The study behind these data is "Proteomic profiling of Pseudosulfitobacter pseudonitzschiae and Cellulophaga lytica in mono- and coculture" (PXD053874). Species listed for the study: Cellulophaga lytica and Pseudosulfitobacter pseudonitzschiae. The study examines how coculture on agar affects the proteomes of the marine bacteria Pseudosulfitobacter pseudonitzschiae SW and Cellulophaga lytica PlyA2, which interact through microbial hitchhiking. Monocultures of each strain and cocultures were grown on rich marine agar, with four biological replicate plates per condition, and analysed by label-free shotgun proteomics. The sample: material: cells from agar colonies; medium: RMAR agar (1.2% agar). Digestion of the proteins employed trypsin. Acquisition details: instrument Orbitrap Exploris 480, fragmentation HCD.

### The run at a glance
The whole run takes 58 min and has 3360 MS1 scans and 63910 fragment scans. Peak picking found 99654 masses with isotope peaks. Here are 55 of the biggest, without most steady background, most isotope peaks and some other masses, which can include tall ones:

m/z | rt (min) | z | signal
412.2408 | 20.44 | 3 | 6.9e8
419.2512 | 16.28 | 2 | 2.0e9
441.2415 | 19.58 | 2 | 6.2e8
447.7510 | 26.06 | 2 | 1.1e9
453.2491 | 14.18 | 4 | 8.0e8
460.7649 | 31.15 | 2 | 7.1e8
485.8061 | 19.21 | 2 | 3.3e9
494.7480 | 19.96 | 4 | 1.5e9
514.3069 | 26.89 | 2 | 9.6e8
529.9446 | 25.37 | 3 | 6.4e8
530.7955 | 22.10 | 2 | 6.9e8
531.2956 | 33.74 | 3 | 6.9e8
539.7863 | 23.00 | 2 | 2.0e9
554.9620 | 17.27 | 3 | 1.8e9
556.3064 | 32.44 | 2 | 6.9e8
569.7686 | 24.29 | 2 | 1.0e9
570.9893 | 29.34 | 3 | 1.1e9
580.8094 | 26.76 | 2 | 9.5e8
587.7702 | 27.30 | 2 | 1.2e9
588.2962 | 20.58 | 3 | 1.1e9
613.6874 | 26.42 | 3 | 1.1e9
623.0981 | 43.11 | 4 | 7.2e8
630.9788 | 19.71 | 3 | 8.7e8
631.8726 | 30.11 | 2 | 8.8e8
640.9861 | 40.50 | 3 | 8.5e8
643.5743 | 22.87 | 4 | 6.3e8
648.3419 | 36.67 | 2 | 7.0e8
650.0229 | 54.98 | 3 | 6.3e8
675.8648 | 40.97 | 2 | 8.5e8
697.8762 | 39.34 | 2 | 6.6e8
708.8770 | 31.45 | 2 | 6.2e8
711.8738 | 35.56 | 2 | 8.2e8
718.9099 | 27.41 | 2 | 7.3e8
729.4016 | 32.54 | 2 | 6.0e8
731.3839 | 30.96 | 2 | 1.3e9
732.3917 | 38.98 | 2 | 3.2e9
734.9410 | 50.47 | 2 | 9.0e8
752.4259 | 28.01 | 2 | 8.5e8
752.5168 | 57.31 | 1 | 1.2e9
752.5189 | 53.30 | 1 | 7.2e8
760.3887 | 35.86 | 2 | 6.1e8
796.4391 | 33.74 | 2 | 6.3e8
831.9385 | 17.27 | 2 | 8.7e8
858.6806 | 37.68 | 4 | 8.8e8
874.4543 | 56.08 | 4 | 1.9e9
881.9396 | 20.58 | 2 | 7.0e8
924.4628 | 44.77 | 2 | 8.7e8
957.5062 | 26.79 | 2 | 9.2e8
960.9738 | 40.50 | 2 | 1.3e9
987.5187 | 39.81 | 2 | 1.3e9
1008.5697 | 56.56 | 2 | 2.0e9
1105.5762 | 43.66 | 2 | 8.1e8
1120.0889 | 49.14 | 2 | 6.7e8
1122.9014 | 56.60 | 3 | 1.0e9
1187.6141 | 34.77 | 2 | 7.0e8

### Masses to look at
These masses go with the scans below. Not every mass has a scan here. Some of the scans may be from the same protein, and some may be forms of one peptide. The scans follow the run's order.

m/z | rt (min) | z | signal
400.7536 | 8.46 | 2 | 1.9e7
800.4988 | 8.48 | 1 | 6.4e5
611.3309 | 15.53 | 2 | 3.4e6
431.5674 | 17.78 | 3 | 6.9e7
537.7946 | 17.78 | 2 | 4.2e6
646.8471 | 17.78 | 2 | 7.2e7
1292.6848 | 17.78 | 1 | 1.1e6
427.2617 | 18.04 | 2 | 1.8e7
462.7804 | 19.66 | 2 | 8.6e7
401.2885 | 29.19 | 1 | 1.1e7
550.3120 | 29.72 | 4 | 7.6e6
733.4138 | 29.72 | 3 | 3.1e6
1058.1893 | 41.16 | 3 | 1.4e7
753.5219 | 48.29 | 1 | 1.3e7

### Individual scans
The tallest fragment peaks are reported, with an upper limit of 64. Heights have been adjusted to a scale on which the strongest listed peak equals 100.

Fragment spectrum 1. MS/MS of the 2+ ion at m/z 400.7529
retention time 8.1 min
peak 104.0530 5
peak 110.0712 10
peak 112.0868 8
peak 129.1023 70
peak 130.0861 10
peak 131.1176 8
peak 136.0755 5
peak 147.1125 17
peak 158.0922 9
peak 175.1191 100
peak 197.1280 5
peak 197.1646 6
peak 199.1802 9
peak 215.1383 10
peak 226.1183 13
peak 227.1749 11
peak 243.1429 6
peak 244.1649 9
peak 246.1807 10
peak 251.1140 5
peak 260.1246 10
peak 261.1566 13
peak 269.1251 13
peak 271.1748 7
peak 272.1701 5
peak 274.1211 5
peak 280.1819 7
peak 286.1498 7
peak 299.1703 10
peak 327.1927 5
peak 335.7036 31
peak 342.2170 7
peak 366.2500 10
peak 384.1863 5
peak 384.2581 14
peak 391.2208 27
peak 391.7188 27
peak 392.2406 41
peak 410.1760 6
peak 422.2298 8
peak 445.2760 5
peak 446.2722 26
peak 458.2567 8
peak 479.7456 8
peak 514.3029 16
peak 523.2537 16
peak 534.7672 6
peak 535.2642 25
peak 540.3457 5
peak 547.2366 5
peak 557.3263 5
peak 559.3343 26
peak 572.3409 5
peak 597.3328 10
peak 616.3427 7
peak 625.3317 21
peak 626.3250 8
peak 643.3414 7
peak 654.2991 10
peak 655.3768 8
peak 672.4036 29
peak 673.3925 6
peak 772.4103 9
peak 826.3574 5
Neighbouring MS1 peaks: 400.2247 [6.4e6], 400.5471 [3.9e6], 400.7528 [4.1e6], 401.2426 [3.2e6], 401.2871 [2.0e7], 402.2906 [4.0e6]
Explained peaks: y1-H2O (129.10), y1-NH3 (130.09), y1 (147.11), y2-H2O (243.14), y2 (261.16), parent-NH3²⁺ (392.24), y4 (445.28), b5 (540.35), y6-NH3 (655.38), y6 (672.40)
Candidate: KLNALNK, probability 90%
From: Enoyl-CoA hydratase (Celly_1624, F0RAA4)

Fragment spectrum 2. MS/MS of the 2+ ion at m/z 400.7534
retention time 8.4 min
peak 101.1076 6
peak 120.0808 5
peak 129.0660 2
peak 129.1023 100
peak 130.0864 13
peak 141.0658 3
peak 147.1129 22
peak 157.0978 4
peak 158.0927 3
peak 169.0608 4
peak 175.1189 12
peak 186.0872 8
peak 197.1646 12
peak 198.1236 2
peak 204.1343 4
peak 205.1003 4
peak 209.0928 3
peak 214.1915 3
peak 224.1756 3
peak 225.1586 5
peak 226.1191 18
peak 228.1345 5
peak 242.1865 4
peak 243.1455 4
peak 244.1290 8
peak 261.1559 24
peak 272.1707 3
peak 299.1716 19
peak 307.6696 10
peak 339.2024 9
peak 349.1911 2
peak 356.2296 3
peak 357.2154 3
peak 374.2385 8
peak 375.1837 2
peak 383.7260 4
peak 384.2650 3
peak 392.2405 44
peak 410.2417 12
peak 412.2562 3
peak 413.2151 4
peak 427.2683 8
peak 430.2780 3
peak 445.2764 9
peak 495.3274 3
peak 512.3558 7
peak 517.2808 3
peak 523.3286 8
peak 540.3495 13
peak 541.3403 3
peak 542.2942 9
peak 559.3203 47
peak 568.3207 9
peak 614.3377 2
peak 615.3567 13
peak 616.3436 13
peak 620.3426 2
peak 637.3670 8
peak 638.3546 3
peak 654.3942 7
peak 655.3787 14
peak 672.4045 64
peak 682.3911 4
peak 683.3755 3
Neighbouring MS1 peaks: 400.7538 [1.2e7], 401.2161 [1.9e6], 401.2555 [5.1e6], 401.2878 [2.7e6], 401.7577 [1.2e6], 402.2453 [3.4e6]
Same precursor as scan 1 and at about the same time. Shared peaks include that scan's b5, y1, y2, y4 and y6.
Explained peaks: a1 (101.11), y1-H2O (129.10), y1-NH3 (130.09), y1 (147.11), internal NA-CO (158.09), internal NA (186.09), a2 (214.19), b2-H2O (224.18), b2-NH3 (225.16), internal LN (228.13), b2 (242.19), y2-H2O (243.15), y2-NH3 (244.13), y2 (261.16), internal LNA (299.17), b3-NH3 (339.20), b3 (356.23), y3-NH3 (357.22), y3 (374.24), parent-NH3²⁺ (392.24), b4-NH3 (410.24), internal LNAL (412.26), internal NALN (413.22), b4 (427.27), y4 (445.28), a5 (512.36), b5-NH3 (523.33), b5 (540.35), y5-NH3 (542.29), y5 (559.32), b6-NH3 (637.37), b6 (654.39), y6-NH3 (655.38), y6 (672.40)
Candidate: KLNALNK, probability 99%
From: Enoyl-CoA hydratase (Celly_1624, F0RAA4)

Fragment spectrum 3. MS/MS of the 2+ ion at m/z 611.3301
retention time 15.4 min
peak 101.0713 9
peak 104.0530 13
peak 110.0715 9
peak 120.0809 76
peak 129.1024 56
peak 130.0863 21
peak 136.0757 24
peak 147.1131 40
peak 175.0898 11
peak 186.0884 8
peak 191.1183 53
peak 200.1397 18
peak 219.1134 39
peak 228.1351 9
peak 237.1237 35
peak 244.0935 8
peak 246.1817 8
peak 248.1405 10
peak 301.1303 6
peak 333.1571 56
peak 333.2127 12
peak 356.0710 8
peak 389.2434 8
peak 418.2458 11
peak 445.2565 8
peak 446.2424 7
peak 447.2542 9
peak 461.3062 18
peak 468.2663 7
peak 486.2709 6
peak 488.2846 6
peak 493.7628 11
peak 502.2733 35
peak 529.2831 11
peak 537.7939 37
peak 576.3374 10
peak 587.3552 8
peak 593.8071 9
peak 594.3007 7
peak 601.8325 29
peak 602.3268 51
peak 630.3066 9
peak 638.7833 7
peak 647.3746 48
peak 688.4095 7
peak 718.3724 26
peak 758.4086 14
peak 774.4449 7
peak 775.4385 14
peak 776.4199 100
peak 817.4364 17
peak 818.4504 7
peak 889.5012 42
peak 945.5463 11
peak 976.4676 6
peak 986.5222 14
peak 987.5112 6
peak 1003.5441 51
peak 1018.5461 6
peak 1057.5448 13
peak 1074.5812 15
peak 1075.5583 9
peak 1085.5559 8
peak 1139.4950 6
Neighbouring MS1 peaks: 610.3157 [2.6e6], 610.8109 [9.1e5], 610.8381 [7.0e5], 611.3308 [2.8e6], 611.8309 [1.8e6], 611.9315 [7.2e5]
Explained peaks: immonium F (120.08), y1-H2O (129.10), y1-NH3 (130.09), y1 (147.11), internal AN (186.09), a2 (191.12), internal NL-CO (200.14), b2 (219.11), internal NL (228.14), y2 (246.18), b3 (333.16), y3 (333.21), a4 (418.25), y8²⁺ (445.26), b4 (446.24), y4 (461.31), y9-NH3²⁺ (493.76), y9²⁺ (502.27), y10-NH3²⁺ (529.28), y10²⁺ (537.79), y5 (576.34), parent-H2O²⁺ (602.33), y6 (647.37), y7-H2O (758.41), y7 (776.42), y8 (889.50), b9 (976.47), y9-NH3 (986.52), y9 (1003.54), b10-H2O (1057.54), y10 (1074.58)
Candidate: FANLEADKSVK, probability 99%
From: Enoyl-CoA hydratase (Celly_1624, F0RAA4)

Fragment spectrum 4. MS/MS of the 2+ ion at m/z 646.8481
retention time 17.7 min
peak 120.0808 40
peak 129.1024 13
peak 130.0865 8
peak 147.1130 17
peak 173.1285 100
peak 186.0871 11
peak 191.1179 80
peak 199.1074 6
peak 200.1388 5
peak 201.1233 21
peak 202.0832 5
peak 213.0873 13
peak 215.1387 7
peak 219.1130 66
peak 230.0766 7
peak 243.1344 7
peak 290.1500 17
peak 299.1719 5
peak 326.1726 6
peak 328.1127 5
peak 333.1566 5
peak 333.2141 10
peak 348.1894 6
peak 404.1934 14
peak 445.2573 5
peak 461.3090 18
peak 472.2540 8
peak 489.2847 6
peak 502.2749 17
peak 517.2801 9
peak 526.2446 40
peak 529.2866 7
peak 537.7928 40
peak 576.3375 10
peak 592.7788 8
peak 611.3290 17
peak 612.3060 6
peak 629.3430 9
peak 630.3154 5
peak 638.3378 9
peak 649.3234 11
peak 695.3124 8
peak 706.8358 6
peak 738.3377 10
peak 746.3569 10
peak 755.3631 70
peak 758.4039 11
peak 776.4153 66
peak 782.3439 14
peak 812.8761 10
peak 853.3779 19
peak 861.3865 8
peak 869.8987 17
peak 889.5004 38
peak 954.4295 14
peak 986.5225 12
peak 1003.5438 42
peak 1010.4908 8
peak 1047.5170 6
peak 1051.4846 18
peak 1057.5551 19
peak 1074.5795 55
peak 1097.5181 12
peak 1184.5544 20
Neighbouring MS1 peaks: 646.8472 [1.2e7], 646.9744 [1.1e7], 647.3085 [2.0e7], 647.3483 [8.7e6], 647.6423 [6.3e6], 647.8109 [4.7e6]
Against scan 3, the neutral mass is about 71.04 Da heavier. Recurring here: scan 3's y5, y7, y8, y8²⁺, y9, y9²⁺, y10 and y10²⁺. Shifted by that mass: that scan's b2 to 290.15 (b3 here), b3 to 404.19 (b4 here), b4 to 517.28 (b5 here), b9 to 1047.52 (b10 here).
Explained peaks: immonium F (120.08), y1-H2O (129.10), y1-NH3 (130.09), y1 (147.11), internal AN (186.09), a2 (191.12), internal LE-CO (215.14), b2 (219.11), internal LE (243.13), b3 (290.15), internal ANL (299.17), internal FAN (333.16), y3 (333.21), b4 (404.19), y8²⁺ (445.26), y4 (461.31), a5 (489.28), y9²⁺ (502.27), b5 (517.28), y10²⁺ (537.79), y5 (576.34), y11²⁺ (611.33), parent-NH3²⁺ (638.34), y7-H2O (758.40), y7 (776.42), y8 (889.50), y9-NH3 (986.52), y9 (1003.54), b10 (1047.52), y10-NH3 (1057.56), y10 (1074.58)
Candidate: AFANLEADKSVK, probability 99%
From: Enoyl-CoA hydratase (Celly_1624, F0RAA4)
Probable second peptide in the scan: SINDPDLSSGSKFQDNSK, charge 3, m/z 646.97; its peaks: b2 (201.12), y3 (348.19), y6 (738.34), b7 (755.36), y9 (1010.49), y10 (1097.52), y11 (1184.55)

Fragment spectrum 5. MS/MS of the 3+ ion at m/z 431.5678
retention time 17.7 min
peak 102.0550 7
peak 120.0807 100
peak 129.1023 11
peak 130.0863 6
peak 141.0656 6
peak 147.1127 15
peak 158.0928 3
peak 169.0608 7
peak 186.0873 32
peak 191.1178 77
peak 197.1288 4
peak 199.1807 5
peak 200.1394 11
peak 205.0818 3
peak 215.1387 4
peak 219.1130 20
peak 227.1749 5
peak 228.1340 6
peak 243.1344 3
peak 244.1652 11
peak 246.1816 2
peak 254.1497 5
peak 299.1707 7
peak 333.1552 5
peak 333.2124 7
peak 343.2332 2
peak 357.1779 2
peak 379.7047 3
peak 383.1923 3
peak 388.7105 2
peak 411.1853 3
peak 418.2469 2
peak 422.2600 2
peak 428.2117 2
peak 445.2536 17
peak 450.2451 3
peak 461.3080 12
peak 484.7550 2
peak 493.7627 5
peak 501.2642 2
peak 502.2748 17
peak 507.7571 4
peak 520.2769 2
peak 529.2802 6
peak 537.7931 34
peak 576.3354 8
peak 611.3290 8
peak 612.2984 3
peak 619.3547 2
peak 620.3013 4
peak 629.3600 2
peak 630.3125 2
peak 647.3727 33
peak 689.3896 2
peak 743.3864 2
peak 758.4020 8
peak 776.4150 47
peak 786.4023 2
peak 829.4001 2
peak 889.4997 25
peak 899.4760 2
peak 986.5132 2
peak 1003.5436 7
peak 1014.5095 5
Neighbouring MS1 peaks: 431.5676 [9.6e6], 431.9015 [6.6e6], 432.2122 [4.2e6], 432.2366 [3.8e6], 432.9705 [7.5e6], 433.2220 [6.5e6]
Same neutral mass as scan 4, in a different charge state and at about the same time. Shared peaks include scan 4's y5, y7, y8, y8²⁺, y9, y9²⁺, y10²⁺ and y11²⁺.
Explained peaks: immonium E (102.06), immonium F (120.08), y1-H2O (129.10), y1-NH3 (130.09), y1 (147.11), internal AN-CO (158.09), internal AN (186.09), a2 (191.12), internal NL-CO (200.14), internal LE-CO (215.14), b2 (219.11), internal NL (228.13), internal LE (243.13), y2 (246.18), internal ANL (299.17), internal FAN (333.16), y3 (333.21), internal NLE (357.18), y7-H2O²⁺ (379.70), y7²⁺ (388.71), internal ANLE (428.21), y8²⁺ (445.25), y4 (461.31), y9-NH3²⁺ (493.76), y9²⁺ (502.27), y10-NH3²⁺ (529.28), y10²⁺ (537.79), y5 (576.34), y11²⁺ (611.33), y6-H2O (629.36), y6 (647.37), y7-H2O (758.40), y7 (776.42), y8 (889.50), y9-NH3 (986.51), y9 (1003.54)
Candidate: AFANLEADKSVK, probability 99%
From: Enoyl-CoA hydratase (Celly_1624, F0RAA4)

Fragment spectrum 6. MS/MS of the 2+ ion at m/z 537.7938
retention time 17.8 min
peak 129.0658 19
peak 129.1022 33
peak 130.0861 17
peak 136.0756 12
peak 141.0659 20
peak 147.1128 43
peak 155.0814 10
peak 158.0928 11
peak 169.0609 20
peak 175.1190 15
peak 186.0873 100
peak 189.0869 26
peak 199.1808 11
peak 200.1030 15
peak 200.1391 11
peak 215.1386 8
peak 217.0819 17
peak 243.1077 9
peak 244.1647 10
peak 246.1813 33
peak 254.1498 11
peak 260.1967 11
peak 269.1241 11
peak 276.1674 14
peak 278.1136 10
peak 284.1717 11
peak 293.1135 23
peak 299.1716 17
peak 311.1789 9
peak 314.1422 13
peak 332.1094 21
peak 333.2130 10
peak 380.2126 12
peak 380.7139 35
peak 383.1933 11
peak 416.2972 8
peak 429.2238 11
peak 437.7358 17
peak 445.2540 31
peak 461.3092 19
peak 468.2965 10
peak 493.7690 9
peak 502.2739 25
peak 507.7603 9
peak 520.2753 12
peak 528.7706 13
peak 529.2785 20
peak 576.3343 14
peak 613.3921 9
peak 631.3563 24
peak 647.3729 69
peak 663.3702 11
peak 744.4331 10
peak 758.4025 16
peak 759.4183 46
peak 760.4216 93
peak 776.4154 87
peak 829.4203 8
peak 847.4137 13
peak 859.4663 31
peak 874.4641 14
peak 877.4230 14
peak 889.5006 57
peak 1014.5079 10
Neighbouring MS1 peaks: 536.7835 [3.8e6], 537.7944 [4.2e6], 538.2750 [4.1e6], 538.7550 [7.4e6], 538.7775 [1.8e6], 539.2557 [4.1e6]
Against scan 3, this peptide measures about 147.07 Da lighter. Shared peaks include scan 3's y3, y4, y5, y6, y7, y8, y8²⁺ and y9²⁺. Moved by the same mass: scan 3's b3 to 186.09 (b2 here), b4 to 299.17 (b3 here).
Explained peaks: y1-H2O (129.10), y1-NH3 (130.09), y1 (147.11), a2 (158.09), b2-NH3 (169.06), b2 (186.09), y2 (246.18), b3 (299.17), y3 (333.21), y8²⁺ (445.25), y4 (461.31), y9²⁺ (502.27), parent-NH3²⁺ (529.28), y5 (576.33), y6 (647.37), y7-H2O (758.40), y7 (776.42), y8 (889.50)
Candidate: ANLEADKSVK, probability 99%
From: Enoyl-CoA hydratase (Celly_1624, F0RAA4)

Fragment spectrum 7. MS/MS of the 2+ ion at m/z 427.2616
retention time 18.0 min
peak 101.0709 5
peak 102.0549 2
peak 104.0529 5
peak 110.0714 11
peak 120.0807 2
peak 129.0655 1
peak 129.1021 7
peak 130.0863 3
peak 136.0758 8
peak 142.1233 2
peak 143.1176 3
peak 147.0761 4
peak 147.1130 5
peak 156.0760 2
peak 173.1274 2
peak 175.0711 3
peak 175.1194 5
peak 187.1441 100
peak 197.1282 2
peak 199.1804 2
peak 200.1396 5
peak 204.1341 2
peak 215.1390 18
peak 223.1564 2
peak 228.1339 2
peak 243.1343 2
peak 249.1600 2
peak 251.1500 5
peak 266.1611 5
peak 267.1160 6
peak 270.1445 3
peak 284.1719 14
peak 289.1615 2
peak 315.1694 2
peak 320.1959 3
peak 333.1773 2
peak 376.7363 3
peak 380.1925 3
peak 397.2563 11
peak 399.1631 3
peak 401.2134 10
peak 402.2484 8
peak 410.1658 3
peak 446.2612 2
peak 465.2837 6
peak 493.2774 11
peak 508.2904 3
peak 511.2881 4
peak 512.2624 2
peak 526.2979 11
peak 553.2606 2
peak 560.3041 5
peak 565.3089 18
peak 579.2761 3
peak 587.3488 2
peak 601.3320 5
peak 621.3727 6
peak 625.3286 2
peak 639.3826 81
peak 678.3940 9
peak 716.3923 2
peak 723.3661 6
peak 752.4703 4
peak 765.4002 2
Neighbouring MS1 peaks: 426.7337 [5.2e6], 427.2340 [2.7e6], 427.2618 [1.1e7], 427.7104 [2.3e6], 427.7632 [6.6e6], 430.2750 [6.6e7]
Explained peaks: immonium E (102.05), immonium H (110.07), y1-H2O (129.10), y1-NH3 (130.09), y1 (147.11), a2 (187.14), b2-H2O (197.13), b2 (215.14), internal LH-CO (223.16), internal LE (243.13), internal LH (251.15), y2-H2O (266.16), y2 (284.17), y5²⁺ (320.20), y6²⁺ (376.74), internal ELH (380.19), y3 (397.26), internal LELH (493.28), y4-H2O (508.29), y4 (526.30), y5-H2O (621.37), y5 (639.38), y6 (752.47)
Candidate: TILELHK, probability 99%
From: Enoyl-CoA hydratase (Celly_1624, F0RAA4)

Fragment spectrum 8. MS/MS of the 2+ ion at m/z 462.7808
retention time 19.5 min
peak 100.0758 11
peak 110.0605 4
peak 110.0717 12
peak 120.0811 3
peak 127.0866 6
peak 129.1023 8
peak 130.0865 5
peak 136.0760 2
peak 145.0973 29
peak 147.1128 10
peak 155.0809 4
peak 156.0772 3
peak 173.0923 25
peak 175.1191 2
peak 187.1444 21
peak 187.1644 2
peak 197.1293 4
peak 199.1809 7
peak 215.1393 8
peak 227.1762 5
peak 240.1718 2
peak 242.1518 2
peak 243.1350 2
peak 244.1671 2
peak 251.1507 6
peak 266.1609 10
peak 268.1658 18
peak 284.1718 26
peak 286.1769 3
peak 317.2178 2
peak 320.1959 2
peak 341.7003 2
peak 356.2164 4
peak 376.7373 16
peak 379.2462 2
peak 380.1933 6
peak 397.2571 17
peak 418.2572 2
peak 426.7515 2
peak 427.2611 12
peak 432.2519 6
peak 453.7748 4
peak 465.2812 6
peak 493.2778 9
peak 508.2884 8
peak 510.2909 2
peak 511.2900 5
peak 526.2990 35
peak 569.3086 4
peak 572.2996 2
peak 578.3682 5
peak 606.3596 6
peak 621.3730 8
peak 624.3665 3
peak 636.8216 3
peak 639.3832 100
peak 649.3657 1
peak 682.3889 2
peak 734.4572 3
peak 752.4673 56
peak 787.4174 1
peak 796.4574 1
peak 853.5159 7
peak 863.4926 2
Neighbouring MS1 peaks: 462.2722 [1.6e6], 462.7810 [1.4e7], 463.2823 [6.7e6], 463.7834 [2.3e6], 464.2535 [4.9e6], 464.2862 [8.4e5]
Against scan 7, this peptide measures about 71.04 Da heavier. Recurring here: that scan's y1, y2, y3, y4, y5, y5²⁺, y6 and y6²⁺. Shifted by that mass: scan 7's b2 to 286.18 (b3 here).
Explained peaks: immonium H (110.07), y1-H2O (129.10), y1-NH3 (130.09), a2 (145.10), y1 (147.11), b2-H2O (155.08), b2 (173.09), internal TI-CO (187.14), internal TI-H2O (197.13), internal IL-CO (199.18), internal TI (215.14), internal IL (227.18), internal LE (243.14), internal LH (251.15), y2-H2O (266.16), b3-H2O (268.17), y2 (284.17), b3 (286.18), y5²⁺ (320.20), internal ILE (356.22), y6²⁺ (376.74), y3-H2O (379.25), internal ELH (380.19), y3 (397.26), y7-H2O²⁺ (418.26), y7²⁺ (427.26), parent-H2O²⁺ (453.77), internal LELH (493.28), y4-H2O (508.29), b5-H2O (510.29), y4 (526.30), y5-H2O (621.37), y5 (639.38), y6-H2O (734.46), y6 (752.47), y7 (853.52)
Candidate: ATILELHK, probability 99%
From: Enoyl-CoA hydratase (Celly_1624, F0RAA4)

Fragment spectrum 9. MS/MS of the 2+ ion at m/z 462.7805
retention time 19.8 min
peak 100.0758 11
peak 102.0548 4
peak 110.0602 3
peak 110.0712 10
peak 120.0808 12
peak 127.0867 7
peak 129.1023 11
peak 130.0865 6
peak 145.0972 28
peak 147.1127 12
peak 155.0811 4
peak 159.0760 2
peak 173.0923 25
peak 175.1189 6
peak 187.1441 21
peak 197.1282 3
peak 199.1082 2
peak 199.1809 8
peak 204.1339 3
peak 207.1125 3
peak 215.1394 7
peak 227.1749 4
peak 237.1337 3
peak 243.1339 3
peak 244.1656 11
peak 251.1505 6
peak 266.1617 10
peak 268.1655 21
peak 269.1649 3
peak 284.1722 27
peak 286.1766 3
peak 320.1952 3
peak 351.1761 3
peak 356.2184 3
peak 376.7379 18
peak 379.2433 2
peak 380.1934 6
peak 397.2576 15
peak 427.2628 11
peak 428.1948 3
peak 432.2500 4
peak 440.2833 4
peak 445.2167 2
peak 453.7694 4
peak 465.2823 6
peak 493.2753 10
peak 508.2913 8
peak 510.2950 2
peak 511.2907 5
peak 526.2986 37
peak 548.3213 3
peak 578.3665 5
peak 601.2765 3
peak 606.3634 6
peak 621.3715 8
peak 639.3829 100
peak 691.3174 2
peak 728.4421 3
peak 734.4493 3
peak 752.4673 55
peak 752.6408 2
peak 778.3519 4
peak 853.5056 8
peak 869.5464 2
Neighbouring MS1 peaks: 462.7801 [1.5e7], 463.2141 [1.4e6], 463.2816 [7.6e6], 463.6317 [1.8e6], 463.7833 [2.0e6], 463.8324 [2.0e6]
The same precursor as scan 8 and at about the same time. The peaks in common include that scan's y2, y3, y4, y5, y5²⁺, y6, y6²⁺ and y7²⁺.
Explained peaks: immonium E (102.05), immonium H (110.07), y1-H2O (129.10), y1-NH3 (130.09), a2 (145.10), y1 (147.11), b2-H2O (155.08), b2 (173.09), internal TI-CO (187.14), internal TI-H2O (197.13), internal IL-CO (199.18), internal TI (215.14), internal IL (227.17), internal LE (243.13), internal LH (251.15), y2-H2O (266.16), b3-H2O (268.17), y2 (284.17), b3 (286.18), y5²⁺ (320.20), internal ILE (356.22), y6²⁺ (376.74), y3-H2O (379.24), internal ELH (380.19), y3 (397.26), y7²⁺ (427.26), internal LELH (493.28), y4-H2O (508.29), b5-H2O (510.30), y4 (526.30), y5-H2O (621.37), y5 (639.38), y6 (752.47)
Candidate: ATILELHK, probability 99%
From: Enoyl-CoA hydratase (Celly_1624, F0RAA4)

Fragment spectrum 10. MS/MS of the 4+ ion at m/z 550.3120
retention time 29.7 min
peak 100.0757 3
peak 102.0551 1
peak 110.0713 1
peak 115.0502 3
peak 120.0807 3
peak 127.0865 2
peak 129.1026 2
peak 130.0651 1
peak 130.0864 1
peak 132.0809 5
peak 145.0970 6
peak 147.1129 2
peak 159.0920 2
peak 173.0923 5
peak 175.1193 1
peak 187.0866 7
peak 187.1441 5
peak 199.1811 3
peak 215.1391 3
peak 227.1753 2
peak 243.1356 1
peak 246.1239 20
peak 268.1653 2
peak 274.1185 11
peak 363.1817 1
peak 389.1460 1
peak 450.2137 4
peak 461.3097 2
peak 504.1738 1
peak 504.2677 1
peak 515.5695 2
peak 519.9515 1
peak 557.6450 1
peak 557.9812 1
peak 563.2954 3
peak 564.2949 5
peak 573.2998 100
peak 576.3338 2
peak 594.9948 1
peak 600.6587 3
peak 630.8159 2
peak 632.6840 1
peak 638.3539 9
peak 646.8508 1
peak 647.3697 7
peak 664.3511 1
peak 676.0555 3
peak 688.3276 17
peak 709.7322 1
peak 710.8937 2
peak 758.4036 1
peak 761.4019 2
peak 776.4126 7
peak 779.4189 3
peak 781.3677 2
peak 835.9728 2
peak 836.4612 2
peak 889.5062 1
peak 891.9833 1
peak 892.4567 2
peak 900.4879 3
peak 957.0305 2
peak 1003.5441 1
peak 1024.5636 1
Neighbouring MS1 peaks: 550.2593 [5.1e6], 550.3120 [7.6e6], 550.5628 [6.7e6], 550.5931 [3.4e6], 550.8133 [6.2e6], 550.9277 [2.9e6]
Relative to scan 4, this peptide measures about 905.54 Da heavier. Shared peaks include that scan's y1, y4, y5, y7, y8 and y9.
Explained peaks: immonium E (102.06), immonium H (110.07), immonium F (120.08), y1-H2O (129.10), y1-NH3 (130.09), a2 (145.10), y1 (147.11), b2 (173.09), b3-H2O (268.17), y4 (461.31), y14³⁺ (519.95), y15³⁺ (557.65), y15³⁺ iso1 (557.98), y5 (576.33), y16³⁺ (600.66), y17³⁺ (638.35), y12²⁺ (646.85), y6 (647.37), y18³⁺ (676.06), y19³⁺ (709.73), y13²⁺ (710.89), y7-H2O (758.40), y7 (776.41), y14²⁺ (779.42), y15²⁺ (835.97), y8 (889.51), y16-NH3²⁺ (891.98), y16²⁺ (900.49), y17²⁺ (957.03), y9 (1003.54)
Candidate: ATILELHKAFANLEADKSVK, probability 99%
From: Enoyl-CoA hydratase (Celly_1624, F0RAA4)
Probable second peptide in the scan: SWDDPRMPTISGMR, charge 3, m/z 550.26; its peaks: y1 (175.12), b2 (274.12), y3 (363.18), b3 (389.15), y4 (450.21), b4 (504.17), y5 (563.30), y7 (761.40)

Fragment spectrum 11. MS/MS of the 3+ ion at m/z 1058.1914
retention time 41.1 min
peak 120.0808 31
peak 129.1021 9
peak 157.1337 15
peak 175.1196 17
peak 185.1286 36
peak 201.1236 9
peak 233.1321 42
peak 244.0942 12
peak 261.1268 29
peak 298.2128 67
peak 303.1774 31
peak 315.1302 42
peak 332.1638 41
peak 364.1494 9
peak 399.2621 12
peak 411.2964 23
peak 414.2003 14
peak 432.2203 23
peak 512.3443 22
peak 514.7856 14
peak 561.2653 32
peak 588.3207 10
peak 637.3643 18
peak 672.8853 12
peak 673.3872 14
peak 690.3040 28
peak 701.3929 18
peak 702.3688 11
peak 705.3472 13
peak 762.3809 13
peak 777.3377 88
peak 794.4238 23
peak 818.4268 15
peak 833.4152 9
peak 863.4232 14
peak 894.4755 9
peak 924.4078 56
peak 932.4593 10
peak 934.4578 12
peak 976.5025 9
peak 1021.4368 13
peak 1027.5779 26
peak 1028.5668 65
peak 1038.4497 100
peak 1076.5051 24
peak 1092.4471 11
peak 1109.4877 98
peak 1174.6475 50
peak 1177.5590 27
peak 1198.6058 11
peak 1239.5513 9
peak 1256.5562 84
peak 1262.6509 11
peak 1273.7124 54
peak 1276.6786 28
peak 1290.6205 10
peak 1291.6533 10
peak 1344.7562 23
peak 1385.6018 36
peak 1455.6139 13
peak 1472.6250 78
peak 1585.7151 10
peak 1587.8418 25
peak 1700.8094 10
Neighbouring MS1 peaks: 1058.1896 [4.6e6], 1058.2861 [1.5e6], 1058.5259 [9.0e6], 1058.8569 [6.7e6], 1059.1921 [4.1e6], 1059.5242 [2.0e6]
Explained peaks: immonium F (120.08), a2 (157.13), y1 (175.12), b2 (185.13), internal IS (201.12), internal GAD (244.09), b3 (298.21), y3 (303.18), internal AGAD (315.13), internal SEF (364.15), b4 (411.30), y4 (432.22), b5 (512.34), y5 (561.27), b13²⁺ (637.36), b14²⁺ (672.89), b14²⁺ iso1 (673.39), y6 (690.30), b15²⁺ (701.39), y7 (777.34), b17²⁺ (794.42), b19²⁺ (894.48), y8 (924.41), b11 (1027.58), y9 (1038.45), y10 (1109.49), b12 (1174.65), b24²⁺ (1198.61), y11 (1256.56), b13 (1273.71), b14 (1344.76), y12 (1385.60), y13-NH3 (1455.61), y13 (1472.63), y14 (1585.72), b17 (1587.84)
Candidate: AIILTGSGDKAFVAGADISEFANFSEEEGAR, probability 99%
From: Enoyl-CoA hydratase (Celly_1624, F0RAA4)
Probable second peptide in the scan: M(+15.99)IALSVDGAASHNEWIKDINEVQNTTVTFPIIADEDKK, charge 4, m/z 1058.04; its peaks: b2 (261.13), b3 (332.16), y6 (705.35), y7 (818.43), y9 (1028.57), y11 (1276.68)

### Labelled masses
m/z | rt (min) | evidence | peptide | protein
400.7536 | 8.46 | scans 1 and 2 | KLNALNK | Enoyl-CoA hydratase (F0RAA4)
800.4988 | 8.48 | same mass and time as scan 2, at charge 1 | KLNALNK | Enoyl-CoA hydratase (F0RAA4)
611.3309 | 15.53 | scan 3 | FANLEADKSVK | Enoyl-CoA hydratase (F0RAA4)
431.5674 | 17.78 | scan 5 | AFANLEADKSVK | Enoyl-CoA hydratase (F0RAA4)
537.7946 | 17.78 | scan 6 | ANLEADKSVK | Enoyl-CoA hydratase (F0RAA4)
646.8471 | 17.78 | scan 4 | AFANLEADKSVK | Enoyl-CoA hydratase (F0RAA4)
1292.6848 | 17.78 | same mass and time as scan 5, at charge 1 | AFANLEADKSVK | Enoyl-CoA hydratase (F0RAA4)
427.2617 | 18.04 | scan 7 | TILELHK | Enoyl-CoA hydratase (F0RAA4)
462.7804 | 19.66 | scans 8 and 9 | ATILELHK | Enoyl-CoA hydratase (F0RAA4)
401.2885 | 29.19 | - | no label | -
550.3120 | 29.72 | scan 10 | ATILELHKAFANLEADKSVK | Enoyl-CoA hydratase (F0RAA4)
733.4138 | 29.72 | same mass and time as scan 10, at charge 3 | ATILELHKAFANLEADKSVK | Enoyl-CoA hydratase (F0RAA4)
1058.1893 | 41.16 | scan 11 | AIILTGSGDKAFVAGADISEFANFSEEEGAR | Enoyl-CoA hydratase (F0RAA4)
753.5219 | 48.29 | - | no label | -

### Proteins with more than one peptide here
- Scans 1, 2, 3, 4, 5, 6, 7, 8, 9, 10 and 11: 8 peptides of Enoyl-CoA hydratase (Celly_1624, F0RAA4). These scans cover residues 24-81 of its 258 residues.